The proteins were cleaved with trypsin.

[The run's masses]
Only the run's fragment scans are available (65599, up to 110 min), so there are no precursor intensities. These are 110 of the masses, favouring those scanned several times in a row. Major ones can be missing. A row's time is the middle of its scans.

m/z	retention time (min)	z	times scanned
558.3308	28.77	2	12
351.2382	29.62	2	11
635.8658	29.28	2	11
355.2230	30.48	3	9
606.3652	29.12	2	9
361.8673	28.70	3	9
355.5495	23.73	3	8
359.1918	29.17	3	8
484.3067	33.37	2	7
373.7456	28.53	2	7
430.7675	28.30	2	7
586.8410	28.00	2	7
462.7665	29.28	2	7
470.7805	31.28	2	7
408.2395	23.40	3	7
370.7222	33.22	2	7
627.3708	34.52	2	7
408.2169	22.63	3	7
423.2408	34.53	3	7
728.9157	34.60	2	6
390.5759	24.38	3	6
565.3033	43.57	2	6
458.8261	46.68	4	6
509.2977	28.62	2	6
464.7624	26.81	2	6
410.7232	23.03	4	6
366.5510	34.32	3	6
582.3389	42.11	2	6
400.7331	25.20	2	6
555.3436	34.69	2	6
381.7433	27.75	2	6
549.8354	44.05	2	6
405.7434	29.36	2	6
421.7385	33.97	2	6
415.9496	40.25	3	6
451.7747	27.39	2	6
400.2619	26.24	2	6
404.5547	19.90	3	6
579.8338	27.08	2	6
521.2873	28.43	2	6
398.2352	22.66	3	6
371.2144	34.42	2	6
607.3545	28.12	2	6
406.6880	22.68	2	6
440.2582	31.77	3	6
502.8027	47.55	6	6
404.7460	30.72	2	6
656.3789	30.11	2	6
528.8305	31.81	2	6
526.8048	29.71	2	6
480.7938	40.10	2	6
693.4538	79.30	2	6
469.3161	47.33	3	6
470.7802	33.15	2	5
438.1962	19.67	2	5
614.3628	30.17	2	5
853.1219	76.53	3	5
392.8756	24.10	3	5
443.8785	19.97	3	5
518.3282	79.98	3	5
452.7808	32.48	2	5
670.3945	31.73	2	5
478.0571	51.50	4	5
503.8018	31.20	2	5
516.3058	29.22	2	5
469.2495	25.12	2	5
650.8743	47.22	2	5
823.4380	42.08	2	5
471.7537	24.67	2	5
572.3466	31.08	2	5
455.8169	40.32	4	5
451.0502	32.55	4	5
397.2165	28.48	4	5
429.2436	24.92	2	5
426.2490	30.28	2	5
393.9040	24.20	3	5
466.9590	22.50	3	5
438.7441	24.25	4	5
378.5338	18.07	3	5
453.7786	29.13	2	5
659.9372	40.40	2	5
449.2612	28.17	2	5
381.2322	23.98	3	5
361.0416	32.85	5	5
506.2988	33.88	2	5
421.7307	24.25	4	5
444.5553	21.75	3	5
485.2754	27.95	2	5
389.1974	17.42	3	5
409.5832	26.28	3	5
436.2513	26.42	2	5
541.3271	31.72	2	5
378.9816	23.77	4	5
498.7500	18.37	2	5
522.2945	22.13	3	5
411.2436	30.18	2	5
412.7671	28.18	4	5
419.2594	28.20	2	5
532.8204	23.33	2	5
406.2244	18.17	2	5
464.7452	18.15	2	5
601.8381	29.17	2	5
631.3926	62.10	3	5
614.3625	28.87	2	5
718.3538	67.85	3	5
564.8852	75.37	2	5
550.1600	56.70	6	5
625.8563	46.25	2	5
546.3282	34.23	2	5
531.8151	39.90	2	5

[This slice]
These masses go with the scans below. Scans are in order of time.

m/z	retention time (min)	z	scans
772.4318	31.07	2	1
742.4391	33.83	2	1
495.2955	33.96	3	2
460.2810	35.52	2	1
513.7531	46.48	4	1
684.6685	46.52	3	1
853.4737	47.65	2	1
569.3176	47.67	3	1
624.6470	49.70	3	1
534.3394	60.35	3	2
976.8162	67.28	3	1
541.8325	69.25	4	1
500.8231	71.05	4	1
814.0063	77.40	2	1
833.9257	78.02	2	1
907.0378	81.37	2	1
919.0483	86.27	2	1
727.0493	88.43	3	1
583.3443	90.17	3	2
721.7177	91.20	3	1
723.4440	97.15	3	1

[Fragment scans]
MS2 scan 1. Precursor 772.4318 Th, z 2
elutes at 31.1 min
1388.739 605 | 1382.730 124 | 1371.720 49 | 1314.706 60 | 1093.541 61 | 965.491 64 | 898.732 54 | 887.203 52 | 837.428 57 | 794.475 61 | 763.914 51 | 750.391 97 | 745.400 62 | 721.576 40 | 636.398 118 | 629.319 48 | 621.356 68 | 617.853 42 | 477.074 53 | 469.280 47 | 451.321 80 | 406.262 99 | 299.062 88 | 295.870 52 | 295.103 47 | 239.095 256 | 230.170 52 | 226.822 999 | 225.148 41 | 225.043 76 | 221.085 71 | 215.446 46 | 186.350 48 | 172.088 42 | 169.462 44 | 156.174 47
What it could be: {"[TMTpro]-TTNESAGQK[TMTpro]": "99%"}
Annotated peaks:
451.32 y1
636.40 y3
794.48 y5
406.26 b1
621.36 b3
750.39 b4
837.43 b5
965.49 b7
1093.54 b8
763.91 parent-NH3++

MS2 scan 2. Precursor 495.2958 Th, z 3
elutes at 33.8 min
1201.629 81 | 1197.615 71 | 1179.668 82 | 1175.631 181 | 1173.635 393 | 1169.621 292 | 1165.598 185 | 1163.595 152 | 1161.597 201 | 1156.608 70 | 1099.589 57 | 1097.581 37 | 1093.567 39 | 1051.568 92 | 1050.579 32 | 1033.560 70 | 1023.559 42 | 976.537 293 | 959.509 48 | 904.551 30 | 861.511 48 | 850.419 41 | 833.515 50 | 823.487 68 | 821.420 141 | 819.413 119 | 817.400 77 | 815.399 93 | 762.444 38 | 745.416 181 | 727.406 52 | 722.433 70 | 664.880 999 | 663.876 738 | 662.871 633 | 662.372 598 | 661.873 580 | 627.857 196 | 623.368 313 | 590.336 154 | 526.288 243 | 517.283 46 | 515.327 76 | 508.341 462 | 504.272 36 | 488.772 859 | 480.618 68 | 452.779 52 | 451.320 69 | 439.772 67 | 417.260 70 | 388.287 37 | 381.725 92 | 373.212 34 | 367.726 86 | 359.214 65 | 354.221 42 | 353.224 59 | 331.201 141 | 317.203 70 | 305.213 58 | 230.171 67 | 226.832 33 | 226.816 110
What it could be: {"[TMTpro]-RAETVDGK[TMTpro]": "99%"}
Annotated peaks:
451.32 y1
508.34 y2
623.37 y3
722.43 y4
823.49 y5
1023.56 y7
331.20 b3++
762.44 b4
381.73 b4++
861.51 b5
976.54 b6
488.77 b6++
1033.56 b7
517.28 b7++
515.33 b2-NH3
745.42 b4-NH3
373.21 b4-NH3++
959.51 b6-NH3
833.52 a5
305.21 cleaved tag

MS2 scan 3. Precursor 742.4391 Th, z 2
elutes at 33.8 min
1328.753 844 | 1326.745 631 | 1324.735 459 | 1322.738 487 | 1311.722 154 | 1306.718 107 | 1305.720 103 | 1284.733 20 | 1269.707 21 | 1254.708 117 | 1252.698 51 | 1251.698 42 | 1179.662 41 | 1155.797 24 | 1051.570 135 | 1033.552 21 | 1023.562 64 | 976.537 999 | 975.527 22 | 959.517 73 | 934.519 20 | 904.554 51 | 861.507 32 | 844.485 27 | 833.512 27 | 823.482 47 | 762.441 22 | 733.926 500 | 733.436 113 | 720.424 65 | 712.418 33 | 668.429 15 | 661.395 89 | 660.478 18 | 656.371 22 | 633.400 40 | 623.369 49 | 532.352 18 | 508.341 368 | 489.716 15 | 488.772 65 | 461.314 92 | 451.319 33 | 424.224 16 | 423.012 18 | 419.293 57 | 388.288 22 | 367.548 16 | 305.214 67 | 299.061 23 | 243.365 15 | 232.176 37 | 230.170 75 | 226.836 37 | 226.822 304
The same neutral mass as scan 2, in a different charge state and at about the same time. Shared peaks include that scan's b6, b6++, b7, y1, y2, y3, y5 and y7.
What it could be: {"[TMTpro]-RAETVDGK[TMTpro]": "99%"}
Annotated peaks:
451.32 y1
508.34 y2
623.37 y3
823.48 y5
1023.56 y7
461.31 b1
532.35 b2
661.40 b3
762.44 b4
861.51 b5
976.54 b6
488.77 b6++
1033.55 b7
934.52 y6-H2O
844.49 b5-NH3
959.52 b6-NH3
633.40 a3
833.51 a5
733.44 parent-H2O++
733.93 parent-NH3++
305.21 cleaved tag

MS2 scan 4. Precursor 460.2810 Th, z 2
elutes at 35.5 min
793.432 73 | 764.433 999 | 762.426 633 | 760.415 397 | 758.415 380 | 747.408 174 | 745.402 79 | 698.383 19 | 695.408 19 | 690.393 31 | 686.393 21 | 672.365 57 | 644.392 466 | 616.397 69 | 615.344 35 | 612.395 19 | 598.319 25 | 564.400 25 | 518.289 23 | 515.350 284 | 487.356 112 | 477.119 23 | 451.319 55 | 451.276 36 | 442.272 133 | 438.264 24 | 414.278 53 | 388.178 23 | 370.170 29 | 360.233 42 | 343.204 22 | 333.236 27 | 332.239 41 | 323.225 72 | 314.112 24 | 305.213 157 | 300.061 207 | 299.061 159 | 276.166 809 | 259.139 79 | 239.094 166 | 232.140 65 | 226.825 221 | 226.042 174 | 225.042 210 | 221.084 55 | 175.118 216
What it could be: no reliable match

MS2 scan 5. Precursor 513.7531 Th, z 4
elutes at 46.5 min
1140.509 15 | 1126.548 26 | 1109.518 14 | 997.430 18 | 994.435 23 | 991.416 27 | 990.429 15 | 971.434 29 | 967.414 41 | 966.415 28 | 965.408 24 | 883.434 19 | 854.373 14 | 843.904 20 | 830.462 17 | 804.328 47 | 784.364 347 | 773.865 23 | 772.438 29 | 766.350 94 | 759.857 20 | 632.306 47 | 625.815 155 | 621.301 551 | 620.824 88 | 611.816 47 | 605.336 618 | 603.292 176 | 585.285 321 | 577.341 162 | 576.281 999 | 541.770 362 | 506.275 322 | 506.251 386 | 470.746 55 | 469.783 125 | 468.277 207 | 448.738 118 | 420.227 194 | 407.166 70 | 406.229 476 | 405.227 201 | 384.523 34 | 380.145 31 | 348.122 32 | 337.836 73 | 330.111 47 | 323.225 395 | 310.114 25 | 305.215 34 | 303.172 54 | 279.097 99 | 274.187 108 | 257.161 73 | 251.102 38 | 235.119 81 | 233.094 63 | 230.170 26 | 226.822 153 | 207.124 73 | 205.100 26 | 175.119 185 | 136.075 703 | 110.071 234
What it could be: {"[TMTpro]-YHPHGDASVYDTMVR": "99%"}
Annotated peaks:
175.12 y1
274.19 y2
405.23 y3
506.28 y4
621.30 y5
784.36 y6
883.43 y7
468.28 b1
605.34 b2
303.17 b2++
420.23 b4++
448.74 b5++
506.25 b6++
337.84 b6+++
541.77 b7++
585.29 b8++
773.87 b11++
257.16 y2-NH3
603.29 y5-H2O
766.35 y6-H2O
576.28 b8-H2O++
625.82 b9-H2O++
577.34 a2
205.10 internal TM-CO
207.12 internal HP-CO
233.09 internal TM
235.12 internal HP
251.10 internal YD-CO
279.10 internal YD
310.11 internal HGD
330.11 internal DTM-H2O
348.12 internal DTM
380.15 internal YDT
407.17 internal PHGD
110.07 imm. H
136.08 imm. Y
305.22 cleaved tag

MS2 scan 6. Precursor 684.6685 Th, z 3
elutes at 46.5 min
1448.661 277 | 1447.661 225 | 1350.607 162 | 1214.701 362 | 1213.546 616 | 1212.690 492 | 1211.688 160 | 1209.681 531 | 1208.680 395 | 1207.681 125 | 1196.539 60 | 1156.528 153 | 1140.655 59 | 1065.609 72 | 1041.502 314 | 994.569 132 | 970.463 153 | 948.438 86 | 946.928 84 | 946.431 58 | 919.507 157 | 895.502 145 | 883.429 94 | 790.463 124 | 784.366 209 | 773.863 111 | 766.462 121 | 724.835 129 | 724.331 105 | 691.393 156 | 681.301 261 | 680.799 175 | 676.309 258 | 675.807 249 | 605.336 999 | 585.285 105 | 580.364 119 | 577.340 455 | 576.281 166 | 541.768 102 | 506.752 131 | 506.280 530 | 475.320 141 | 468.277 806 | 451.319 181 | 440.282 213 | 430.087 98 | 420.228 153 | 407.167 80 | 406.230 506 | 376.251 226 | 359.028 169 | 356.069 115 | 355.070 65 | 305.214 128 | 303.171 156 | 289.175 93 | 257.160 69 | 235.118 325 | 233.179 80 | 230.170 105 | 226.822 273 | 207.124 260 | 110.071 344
The same neutral mass as scan 5, in a different charge state and at about the same time. The peaks in common include scan 5's b2++, b4++, b7++, b8++, b11++, y4, y6 and y7.
What it could be: {"[TMTpro]-YHPHGDASVYDTMVR": "99%"}
Annotated peaks:
506.28 y4
784.37 y6
883.43 y7
970.46 y8
1041.50 y9
1156.53 y10
1213.55 y11
1350.61 y12
675.81 y12++
1447.66 y13
724.33 y13++
468.28 b1
605.34 b2
303.17 b2++
420.23 b4++
541.77 b7++
585.29 b8++
773.86 b11++
257.16 y2-NH3
576.28 b8-H2O++
440.28 a1
577.34 a2
207.12 internal HP-CO
235.12 internal HP
407.17 internal PHGD
110.07 imm. H
305.21 cleaved tag
676.31 y12++ isotope
724.84 y13++ isotope
1448.66 y13 isotope
Likely also present: [TMTpro]-AVESVEK[TMTpro] (2+, m/z 685.41): y1 451.32, b2 475.32, y2 580.36, b4 691.39, y4 766.46, b5 790.46, y5 895.50, b6 919.51, y6 994.57

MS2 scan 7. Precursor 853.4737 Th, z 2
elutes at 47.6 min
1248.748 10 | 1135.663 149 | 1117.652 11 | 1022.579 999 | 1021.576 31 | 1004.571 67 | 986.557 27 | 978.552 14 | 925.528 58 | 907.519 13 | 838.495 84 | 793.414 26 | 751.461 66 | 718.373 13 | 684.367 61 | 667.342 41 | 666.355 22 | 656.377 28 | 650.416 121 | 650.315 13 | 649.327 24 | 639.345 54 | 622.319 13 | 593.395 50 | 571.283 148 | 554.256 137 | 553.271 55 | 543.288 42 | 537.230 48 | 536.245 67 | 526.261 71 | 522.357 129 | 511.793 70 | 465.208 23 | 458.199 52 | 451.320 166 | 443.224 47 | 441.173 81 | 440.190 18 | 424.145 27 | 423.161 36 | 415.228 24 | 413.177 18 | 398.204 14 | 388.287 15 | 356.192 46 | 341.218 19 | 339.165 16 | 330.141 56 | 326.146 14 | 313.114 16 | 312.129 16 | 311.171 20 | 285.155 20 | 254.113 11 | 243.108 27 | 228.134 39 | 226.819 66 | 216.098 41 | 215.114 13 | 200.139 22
What it could be: {"GASQNIIPSSTGAAK[TMTpro]": "95%"}
Annotated peaks:
451.32 y1
522.36 y2
593.40 y3
650.42 y4
751.46 y5
838.50 y6
925.53 y7
1022.58 y8
511.79 y8++
1135.66 y9
1248.75 y10
216.10 b3
458.20 b5
571.28 b6
684.37 b7
907.52 y7-H2O
1004.57 y8-H2O
1117.65 y9-H2O
326.15 b4-H2O
440.19 b5-H2O
441.17 b5-NH3
553.27 b6-H2O
554.26 b6-NH3
666.36 b7-H2O
667.34 b7-NH3
543.29 a6
656.38 a7
200.14 internal NI-CO
215.11 internal QN-CO
228.13 internal NI
243.11 internal QN
312.13 internal SQN-H2O
330.14 internal SQN
341.22 internal NII
356.19 internal QNI
443.22 internal SQNI

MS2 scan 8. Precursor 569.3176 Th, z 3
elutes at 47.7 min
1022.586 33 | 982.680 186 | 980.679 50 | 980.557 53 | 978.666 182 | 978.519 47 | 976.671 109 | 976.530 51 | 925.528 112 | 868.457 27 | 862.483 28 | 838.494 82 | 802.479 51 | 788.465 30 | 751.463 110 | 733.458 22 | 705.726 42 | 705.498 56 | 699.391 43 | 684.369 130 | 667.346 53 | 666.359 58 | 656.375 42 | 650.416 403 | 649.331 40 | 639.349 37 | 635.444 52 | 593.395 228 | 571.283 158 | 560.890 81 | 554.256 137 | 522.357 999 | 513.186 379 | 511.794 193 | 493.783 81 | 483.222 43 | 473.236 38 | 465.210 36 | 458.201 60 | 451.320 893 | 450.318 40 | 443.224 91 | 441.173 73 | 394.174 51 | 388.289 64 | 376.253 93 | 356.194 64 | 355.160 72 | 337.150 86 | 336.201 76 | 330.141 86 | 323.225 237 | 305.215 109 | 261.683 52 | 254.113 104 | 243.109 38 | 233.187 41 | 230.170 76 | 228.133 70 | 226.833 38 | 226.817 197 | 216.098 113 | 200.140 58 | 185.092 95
The same neutral mass as scan 7, at another charge and at about the same time. Recurring here: that scan's y2, y3, y4, y5, y6, y7, y8 and y8++.
What it could be: {"GASQNIIPSSTGAAK[TMTpro]": "99%"}
Annotated peaks:
451.32 y1
522.36 y2
261.68 y2++
593.40 y3
650.42 y4
751.46 y5
838.49 y6
925.53 y7
1022.59 y8
511.79 y8++
216.10 b3
458.20 b5
571.28 b6
684.37 b7
868.46 b9
733.46 y5-H2O
441.17 b5-NH3
554.26 b6-NH3
666.36 b7-H2O
667.35 b7-NH3
656.38 a7
185.09 internal PS
200.14 internal NI-CO
228.13 internal NI
243.11 internal QN
330.14 internal SQN
356.19 internal QNI
443.22 internal SQNI
305.22 cleaved tag

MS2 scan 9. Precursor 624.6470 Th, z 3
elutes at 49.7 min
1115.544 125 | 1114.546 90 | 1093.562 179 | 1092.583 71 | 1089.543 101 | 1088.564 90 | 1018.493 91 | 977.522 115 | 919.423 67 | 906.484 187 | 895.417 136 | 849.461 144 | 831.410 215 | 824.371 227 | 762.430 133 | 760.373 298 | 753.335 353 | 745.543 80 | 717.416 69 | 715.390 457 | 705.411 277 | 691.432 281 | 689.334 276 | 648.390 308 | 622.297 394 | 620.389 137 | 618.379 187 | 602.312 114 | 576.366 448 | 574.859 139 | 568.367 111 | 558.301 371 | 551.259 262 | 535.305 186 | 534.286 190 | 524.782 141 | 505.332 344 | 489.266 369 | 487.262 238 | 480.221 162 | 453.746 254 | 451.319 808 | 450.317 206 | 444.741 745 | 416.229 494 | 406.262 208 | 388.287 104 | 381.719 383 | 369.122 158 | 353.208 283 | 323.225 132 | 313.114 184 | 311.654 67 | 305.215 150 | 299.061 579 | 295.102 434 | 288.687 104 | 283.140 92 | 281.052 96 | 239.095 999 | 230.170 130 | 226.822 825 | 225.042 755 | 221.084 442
What it could be: {"[TMTpro]-TVAEGSGAAAMAAAM[Oxidation]SR": "99%"}
Annotated peaks:
480.22 y4
551.26 y5
622.30 y6
311.65 y6++
753.34 y7
824.37 y8
895.42 y9
406.26 b1
505.33 b2
576.37 b3
705.41 b4
762.43 b5
849.46 b6
906.48 b7
977.52 b8
487.26 y5-CH4SO
558.30 y6-CH4SO
689.33 y7-CH4SO
760.37 y8-CH4SO
831.41 y9-CH4SO
305.22 cleaved tag

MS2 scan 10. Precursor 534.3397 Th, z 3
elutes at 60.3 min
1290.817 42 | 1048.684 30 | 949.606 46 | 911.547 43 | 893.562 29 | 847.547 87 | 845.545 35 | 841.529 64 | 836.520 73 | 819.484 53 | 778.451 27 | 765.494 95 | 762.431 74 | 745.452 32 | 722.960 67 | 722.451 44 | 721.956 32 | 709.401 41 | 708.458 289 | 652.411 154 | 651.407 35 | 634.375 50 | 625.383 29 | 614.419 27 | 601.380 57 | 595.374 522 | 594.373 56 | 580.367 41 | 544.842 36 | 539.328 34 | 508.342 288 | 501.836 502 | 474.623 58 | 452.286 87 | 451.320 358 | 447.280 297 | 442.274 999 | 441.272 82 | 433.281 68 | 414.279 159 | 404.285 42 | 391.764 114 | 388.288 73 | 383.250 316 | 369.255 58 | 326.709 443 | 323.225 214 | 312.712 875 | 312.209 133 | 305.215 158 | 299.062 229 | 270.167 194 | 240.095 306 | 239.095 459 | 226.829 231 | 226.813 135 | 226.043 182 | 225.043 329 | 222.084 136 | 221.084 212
What it could be: {"[TMTpro]-HPLLQLSGK[TMTpro]": "99%"}
Annotated peaks:
451.32 y1
508.34 y2
595.37 y3
708.46 y4
836.52 y5
949.61 y6
580.37 y8++
442.27 b1
539.33 b2
270.17 b2++
652.41 b3
326.71 b3++
765.49 b4
383.25 b4++
447.28 b5++
819.48 y5-NH3
414.28 a1
452.29 internal PLLQ
305.22 cleaved tag

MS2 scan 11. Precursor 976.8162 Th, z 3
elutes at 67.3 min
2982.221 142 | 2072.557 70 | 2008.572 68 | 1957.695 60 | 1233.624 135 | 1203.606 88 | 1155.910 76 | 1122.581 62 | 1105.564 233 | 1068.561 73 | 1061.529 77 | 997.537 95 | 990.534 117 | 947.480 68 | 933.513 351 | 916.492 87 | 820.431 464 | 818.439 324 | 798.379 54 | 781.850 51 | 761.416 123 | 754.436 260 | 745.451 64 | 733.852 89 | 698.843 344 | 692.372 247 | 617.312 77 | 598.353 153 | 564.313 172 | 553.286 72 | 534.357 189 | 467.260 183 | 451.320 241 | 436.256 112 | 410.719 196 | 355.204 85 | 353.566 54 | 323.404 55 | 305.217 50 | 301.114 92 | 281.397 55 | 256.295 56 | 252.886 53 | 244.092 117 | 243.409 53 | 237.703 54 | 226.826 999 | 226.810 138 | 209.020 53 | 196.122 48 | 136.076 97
What it could be: {"[TMTpro]-MQQQLGDQYSELAANEGYM[Oxidation]K[TMTpro]": "99%"}
Annotated peaks:
451.32 y1
598.35 y2
761.42 y3
818.44 y4
947.48 y5
1061.53 y6
1203.61 y8
436.26 b1
564.31 b2
692.37 b3
820.43 b4
933.51 b5
990.53 b6
1105.56 b7
1233.62 b8
534.36 y2-CH4SO
1068.56 y7-CH4SO
916.49 b5-NH3
244.09 internal DQ
301.11 internal GDQ
136.08 imm. Y
305.22 cleaved tag

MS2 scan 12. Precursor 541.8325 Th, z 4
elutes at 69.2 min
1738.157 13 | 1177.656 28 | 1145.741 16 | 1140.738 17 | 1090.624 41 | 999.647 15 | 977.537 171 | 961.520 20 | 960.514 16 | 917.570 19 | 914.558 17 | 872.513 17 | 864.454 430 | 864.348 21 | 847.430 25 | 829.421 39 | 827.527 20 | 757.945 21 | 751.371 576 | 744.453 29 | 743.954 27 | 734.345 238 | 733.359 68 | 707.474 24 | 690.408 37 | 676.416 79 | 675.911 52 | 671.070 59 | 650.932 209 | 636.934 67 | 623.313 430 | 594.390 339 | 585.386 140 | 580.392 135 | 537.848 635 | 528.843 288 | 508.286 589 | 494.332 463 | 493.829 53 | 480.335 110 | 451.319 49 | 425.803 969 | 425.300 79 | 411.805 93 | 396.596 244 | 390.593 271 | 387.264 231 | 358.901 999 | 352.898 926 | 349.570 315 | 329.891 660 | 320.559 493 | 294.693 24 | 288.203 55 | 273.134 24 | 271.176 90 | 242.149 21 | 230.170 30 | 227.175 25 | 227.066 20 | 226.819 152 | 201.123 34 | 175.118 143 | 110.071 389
What it could be: {"[TMTpro]-K[TMTpro]LHSLLLQDGYLR": "99%"}
Annotated peaks:
175.12 y1
288.20 y2
508.29 y4
623.31 y5
751.37 y6
864.45 y7
977.54 y8
1090.62 y9
1177.66 y10
425.80 b2++
494.33 b3++
329.89 b3+++
537.85 b4++
358.90 b4+++
594.39 b5++
396.60 b5+++
650.93 b6++
707.47 b7++
271.18 y2-NH3
733.36 y6-H2O
734.35 y6-NH3
847.43 y7-NH3
960.51 y8-NH3
528.84 b4-H2O++
585.39 b5-H2O++
201.12 internal SL
227.18 internal LL
242.15 internal LQ
110.07 imm. H

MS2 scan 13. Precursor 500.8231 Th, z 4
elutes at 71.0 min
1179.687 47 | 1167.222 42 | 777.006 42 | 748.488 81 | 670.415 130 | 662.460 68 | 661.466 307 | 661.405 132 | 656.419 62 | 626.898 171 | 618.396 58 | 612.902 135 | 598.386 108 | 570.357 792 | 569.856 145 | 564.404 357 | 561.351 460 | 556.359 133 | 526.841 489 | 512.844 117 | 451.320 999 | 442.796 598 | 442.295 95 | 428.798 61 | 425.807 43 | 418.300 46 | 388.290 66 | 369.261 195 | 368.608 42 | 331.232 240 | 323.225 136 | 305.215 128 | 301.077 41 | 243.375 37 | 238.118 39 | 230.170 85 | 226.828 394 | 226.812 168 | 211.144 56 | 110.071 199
What it could be: {"[TMTpro]-K[TMTpro]FPASLSPIK[TMTpro]": "99%"}
Annotated peaks:
451.32 y1
564.40 y2
331.23 y3++
748.49 y4
369.26 b1++
442.80 b2++
526.84 b4++
570.36 b5++
626.90 b6++
670.42 b7++
561.35 b5-H2O++
661.41 b7-H2O++
211.14 internal PI
305.22 cleaved tag

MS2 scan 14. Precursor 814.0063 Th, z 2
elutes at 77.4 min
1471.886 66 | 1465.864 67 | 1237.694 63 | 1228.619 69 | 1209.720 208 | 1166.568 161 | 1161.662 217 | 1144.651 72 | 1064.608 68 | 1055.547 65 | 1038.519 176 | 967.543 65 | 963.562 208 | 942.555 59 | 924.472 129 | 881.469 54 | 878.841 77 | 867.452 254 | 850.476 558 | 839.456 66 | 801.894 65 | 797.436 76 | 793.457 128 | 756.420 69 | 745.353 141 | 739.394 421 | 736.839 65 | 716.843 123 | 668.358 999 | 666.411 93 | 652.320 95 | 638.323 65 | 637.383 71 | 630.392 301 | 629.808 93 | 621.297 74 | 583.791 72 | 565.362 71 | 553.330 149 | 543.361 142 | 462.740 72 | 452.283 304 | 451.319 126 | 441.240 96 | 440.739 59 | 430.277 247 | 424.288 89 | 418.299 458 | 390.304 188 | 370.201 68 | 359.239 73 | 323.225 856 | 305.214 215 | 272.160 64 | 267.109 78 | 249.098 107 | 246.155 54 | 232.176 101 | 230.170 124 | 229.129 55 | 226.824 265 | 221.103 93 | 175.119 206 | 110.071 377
What it could be: {"[TMTpro]-IPVAYLTNK[TMTpro]": "90%"}
Annotated peaks:
451.32 y1
565.36 y2
666.41 y3
942.56 y5
1209.72 y8
418.30 b1
390.30 a1
305.21 cleaved tag

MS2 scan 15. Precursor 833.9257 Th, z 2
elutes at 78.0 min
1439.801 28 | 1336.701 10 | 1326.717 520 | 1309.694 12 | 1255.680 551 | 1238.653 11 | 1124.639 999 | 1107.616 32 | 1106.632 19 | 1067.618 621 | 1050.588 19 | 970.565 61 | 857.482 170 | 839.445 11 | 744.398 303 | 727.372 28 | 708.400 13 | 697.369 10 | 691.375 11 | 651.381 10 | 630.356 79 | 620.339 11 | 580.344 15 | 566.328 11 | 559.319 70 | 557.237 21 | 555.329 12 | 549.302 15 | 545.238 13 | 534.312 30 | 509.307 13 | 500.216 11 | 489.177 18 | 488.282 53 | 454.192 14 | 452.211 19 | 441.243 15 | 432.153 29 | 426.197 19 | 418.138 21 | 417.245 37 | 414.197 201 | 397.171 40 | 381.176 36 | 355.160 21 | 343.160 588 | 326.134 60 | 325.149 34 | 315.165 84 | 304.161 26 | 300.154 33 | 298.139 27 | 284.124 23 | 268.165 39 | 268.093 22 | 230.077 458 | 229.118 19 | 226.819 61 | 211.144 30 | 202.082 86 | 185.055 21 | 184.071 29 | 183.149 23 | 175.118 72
What it could be: not identified

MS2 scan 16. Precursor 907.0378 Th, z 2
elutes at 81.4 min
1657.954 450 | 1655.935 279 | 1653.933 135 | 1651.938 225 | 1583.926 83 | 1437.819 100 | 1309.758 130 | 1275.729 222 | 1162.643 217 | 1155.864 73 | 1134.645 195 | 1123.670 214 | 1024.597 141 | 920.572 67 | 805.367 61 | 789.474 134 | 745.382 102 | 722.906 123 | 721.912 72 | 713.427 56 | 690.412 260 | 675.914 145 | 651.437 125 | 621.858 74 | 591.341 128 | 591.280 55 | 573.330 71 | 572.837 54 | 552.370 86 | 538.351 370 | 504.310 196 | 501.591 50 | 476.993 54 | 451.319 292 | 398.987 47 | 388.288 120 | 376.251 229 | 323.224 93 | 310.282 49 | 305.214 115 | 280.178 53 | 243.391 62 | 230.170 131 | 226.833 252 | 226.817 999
What it could be: {"[TMTpro]-AQSVVD[Dehydrated]YLISK[TMTpro]": "85%", "anything else": "15%"}
Annotated peaks:
451.32 y1
538.35 y2
651.44 y3
1024.60 y6
1123.67 y7
1309.76 y9
1437.82 y10
376.25 b1
504.31 b2
591.34 b3
690.41 b4
789.47 b5
1162.64 b8
1275.73 b9
573.33 b3-H2O
1134.65 a8
305.21 cleaved tag

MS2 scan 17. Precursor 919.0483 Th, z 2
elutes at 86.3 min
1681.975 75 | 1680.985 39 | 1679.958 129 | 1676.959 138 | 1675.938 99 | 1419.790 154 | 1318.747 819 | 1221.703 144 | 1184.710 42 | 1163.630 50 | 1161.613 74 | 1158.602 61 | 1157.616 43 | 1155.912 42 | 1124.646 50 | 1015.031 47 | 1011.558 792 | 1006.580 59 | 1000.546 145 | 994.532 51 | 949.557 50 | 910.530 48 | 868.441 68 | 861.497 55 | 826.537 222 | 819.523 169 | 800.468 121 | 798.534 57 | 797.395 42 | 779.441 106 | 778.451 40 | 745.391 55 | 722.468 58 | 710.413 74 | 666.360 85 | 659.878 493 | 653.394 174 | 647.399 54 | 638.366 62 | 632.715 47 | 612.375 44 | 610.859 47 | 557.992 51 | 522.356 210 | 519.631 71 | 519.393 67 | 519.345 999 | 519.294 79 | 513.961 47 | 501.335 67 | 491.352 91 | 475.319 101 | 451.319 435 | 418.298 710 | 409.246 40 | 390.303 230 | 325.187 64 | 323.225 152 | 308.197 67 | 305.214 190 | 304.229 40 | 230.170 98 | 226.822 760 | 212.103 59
What it could be: {"[TMTpro]-LTPPLPNFMAK[TMTpro]": "99%"}
Annotated peaks:
451.32 y1
522.36 y2
653.39 y3
800.47 y4
1011.56 y6
1124.65 y7
1221.70 y8
1318.75 y9
659.88 y9++
1419.79 y10
710.41 y10++
418.30 b1
519.35 b2
826.54 b5
1184.71 b8
994.53 y6-NH3
501.34 b2-H2O
390.30 a1
491.35 a2
798.53 a5
910.53 parent-NH3++
212.10 internal PN
308.20 internal PPL
325.19 internal LPN
409.25 internal TPPL
519.29 internal PPLPN
666.36 internal PPLPNF
305.21 cleaved tag

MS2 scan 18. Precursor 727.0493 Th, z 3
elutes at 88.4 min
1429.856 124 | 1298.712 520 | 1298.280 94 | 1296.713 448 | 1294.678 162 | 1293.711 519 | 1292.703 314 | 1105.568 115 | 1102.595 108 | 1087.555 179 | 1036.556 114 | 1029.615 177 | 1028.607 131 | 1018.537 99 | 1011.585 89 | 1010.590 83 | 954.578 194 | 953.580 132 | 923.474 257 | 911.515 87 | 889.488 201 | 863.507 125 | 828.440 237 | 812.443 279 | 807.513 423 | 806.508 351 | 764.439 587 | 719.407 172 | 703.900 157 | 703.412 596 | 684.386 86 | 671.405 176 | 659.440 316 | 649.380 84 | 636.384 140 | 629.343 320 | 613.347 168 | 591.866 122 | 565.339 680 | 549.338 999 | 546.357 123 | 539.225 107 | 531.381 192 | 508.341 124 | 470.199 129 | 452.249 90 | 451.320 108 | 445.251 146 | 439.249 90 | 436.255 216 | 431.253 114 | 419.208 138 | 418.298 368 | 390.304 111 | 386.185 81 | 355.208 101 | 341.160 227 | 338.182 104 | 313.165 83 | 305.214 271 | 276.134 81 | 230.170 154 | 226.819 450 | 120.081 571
What it could be: {"[TMTpro]-MLPGWESFVGAAPIPM[Oxidation]R": "99%"}
Annotated peaks:
419.21 y3
629.34 y5
828.44 y8
436.26 b1
549.34 b2
703.41 b4
889.49 b5
1018.54 b6
1105.57 b7
355.21 y3-CH4SO
636.38 y6-CH4SO
764.44 y8-CH4SO
863.51 y9-CH4SO
1087.56 b7-H2O
341.16 internal PGW
120.08 imm. F
305.21 cleaved tag

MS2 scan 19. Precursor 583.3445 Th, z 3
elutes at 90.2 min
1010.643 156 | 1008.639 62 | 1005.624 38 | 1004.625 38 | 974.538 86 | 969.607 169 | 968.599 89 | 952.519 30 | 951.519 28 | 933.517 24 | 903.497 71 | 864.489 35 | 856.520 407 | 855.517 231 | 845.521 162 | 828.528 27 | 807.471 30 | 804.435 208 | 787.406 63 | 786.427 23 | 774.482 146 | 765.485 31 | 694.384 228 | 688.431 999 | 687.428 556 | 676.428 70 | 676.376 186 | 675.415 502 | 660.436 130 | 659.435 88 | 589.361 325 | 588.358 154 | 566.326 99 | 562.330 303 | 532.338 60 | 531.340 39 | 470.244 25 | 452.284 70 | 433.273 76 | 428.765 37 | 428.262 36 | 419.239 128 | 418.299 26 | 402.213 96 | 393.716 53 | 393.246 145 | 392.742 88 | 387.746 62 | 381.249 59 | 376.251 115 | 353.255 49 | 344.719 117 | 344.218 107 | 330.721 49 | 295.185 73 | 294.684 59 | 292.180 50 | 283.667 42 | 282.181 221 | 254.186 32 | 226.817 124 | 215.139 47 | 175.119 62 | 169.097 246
What it could be: {"[TMTpro]-AWLVAVQSGLPFR": "99%"}
Annotated peaks:
175.12 y1
419.24 y3
676.38 y6
804.44 y7
903.50 y8
974.54 y9
376.25 b1
562.33 b2
675.42 b3
774.48 b4
845.52 b5
402.21 y3-NH3
786.43 y7-H2O
787.41 y7-NH3
393.72 y7-H2O++

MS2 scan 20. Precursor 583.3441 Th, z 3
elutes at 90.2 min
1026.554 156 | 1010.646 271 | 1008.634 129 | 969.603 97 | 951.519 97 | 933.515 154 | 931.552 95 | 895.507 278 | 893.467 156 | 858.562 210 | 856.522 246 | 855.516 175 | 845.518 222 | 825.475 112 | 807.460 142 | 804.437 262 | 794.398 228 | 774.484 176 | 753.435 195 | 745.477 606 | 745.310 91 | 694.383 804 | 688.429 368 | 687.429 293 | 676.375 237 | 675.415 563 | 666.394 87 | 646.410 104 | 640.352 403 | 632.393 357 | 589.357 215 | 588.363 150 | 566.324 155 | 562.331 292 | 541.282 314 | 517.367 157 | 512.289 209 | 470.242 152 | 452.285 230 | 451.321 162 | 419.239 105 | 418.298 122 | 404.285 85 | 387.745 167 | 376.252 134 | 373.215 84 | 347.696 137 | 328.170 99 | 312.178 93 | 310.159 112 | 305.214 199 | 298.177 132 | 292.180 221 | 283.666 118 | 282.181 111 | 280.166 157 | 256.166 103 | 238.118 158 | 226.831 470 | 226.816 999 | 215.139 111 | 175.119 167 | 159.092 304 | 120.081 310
Same precursor as scan 19 and at about the same time. Recurring here: scan 19's b2, b3, b4, b5, y1, y3, y6 and y7.
What it could be: {"[TMTpro]-AWLVAVQSGLPFR": "99%"}
Annotated peaks:
175.12 y1
419.24 y3
676.38 y6
804.44 y7
376.25 b1
562.33 b2
675.42 b3
774.48 b4
845.52 b5
120.08 imm. F
159.09 imm. W
305.21 cleaved tag

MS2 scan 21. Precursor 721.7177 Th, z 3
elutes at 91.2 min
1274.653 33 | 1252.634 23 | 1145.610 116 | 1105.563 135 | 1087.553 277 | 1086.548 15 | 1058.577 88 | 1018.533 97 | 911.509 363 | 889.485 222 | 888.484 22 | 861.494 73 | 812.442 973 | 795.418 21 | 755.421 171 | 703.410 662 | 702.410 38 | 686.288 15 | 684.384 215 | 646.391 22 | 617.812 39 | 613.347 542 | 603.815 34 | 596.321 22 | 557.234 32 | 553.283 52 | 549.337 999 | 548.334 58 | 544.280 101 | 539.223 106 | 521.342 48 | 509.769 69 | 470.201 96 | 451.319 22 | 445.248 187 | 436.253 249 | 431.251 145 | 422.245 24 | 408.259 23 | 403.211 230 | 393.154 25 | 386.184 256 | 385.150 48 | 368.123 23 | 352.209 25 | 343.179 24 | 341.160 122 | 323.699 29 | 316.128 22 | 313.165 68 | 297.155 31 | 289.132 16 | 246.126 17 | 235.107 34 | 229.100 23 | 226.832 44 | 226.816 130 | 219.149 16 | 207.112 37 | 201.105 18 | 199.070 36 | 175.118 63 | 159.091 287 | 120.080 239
Compared with scan 18, this peptide measures about 15.99 Da lighter. The peaks in common include that scan's b1, b2, b4, b5, b6 and b7. Moved by the same mass: that scan's y3 to 403.21, y5 to 613.35, y8 to 812.44.
What it could be: {"[TMTpro]-MLPGWESFVGAAPIPMR": "99%"}
Annotated peaks:
175.12 y1
403.21 y3
613.35 y5
684.38 y6
755.42 y7
812.44 y8
911.51 y9
1058.58 y10
1145.61 y11
1274.65 y12
436.25 b1
549.34 b2
646.39 b3
703.41 b4
889.49 b5
1018.53 b6
1105.56 b7
1252.63 b8
289.13 y2-NH3
386.18 y3-NH3
596.32 y5-NH3
795.42 y8-NH3
1087.55 b7-H2O
408.26 a1
521.34 a2
861.49 a5
201.11 internal PM-CO
207.11 internal SF-CO
229.10 internal PM
235.11 internal SF
297.16 internal GAAP
316.13 internal WE
341.16 internal PGW
470.20 internal PGWE
557.23 internal PGWES
120.08 imm. F
159.09 imm. W

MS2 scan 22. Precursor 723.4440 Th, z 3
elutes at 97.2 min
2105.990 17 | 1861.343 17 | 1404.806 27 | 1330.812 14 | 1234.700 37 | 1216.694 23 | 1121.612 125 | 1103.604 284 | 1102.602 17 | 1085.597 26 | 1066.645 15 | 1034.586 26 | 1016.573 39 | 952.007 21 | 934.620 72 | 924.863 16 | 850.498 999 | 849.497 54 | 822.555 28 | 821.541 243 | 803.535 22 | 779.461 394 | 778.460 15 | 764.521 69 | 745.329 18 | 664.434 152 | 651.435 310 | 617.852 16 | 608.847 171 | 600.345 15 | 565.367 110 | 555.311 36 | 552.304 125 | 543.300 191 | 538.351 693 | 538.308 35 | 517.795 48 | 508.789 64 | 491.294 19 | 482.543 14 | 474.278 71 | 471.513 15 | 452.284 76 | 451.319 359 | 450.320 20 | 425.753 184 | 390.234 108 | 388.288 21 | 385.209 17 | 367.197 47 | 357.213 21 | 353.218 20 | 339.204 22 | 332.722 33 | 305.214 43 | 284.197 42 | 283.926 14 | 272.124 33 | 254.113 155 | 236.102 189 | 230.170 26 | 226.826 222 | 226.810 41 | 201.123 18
What it could be: {"[TMTpro]-FLVDAPSSILGLLSK[TMTpro]": "99%"}
Annotated peaks:
451.32 y1
538.35 y2
651.44 y3
764.52 y4
821.54 y5
934.62 y6
452.28 b1
565.37 b2
664.43 b3
779.46 b4
850.50 b5
1034.59 b7
1121.61 b8
1234.70 b9
1404.81 b11
803.54 y5-H2O
1016.57 b7-H2O
1103.60 b8-H2O
1216.69 b9-H2O
201.12 internal SI
254.11 internal PSS-H2O
272.12 internal PSS
284.20 internal ILG
385.21 internal PSSI
555.31 internal PSSILG
305.21 cleaved tag

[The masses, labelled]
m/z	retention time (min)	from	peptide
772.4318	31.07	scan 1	[TMTpro]-TTNESAGQK[TMTpro]
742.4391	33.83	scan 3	[TMTpro]-RAETVDGK[TMTpro]
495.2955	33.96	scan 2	[TMTpro]-RAETVDGK[TMTpro]
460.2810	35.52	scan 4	not assigned
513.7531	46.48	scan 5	[TMTpro]-YHPHGDASVYDTMVR
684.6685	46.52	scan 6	[TMTpro]-YHPHGDASVYDTMVR
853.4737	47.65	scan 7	GASQNIIPSSTGAAK[TMTpro]
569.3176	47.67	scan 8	GASQNIIPSSTGAAK[TMTpro]
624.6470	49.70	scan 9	[TMTpro]-TVAEGSGAAAMAAAM[Oxidation]SR
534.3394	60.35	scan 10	[TMTpro]-HPLLQLSGK[TMTpro]
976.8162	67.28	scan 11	[TMTpro]-MQQQLGDQYSELAANEGYM[Oxidation]K[TMTpro]
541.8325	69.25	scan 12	[TMTpro]-K[TMTpro]LHSLLLQDGYLR
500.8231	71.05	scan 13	[TMTpro]-K[TMTpro]FPASLSPIK[TMTpro]
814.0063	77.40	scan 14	[TMTpro]-IPVAYLTNK[TMTpro]
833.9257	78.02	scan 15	not assigned
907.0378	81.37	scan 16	[TMTpro]-AQSVVD[Dehydrated]YLISK[TMTpro]
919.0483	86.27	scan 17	[TMTpro]-LTPPLPNFMAK[TMTpro]
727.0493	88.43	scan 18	[TMTpro]-MLPGWESFVGAAPIPM[Oxidation]R
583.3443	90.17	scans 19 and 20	[TMTpro]-AWLVAVQSGLPFR
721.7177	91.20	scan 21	[TMTpro]-MLPGWESFVGAAPIPMR
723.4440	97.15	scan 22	[TMTpro]-FLVDAPSSILGLLSK[TMTpro]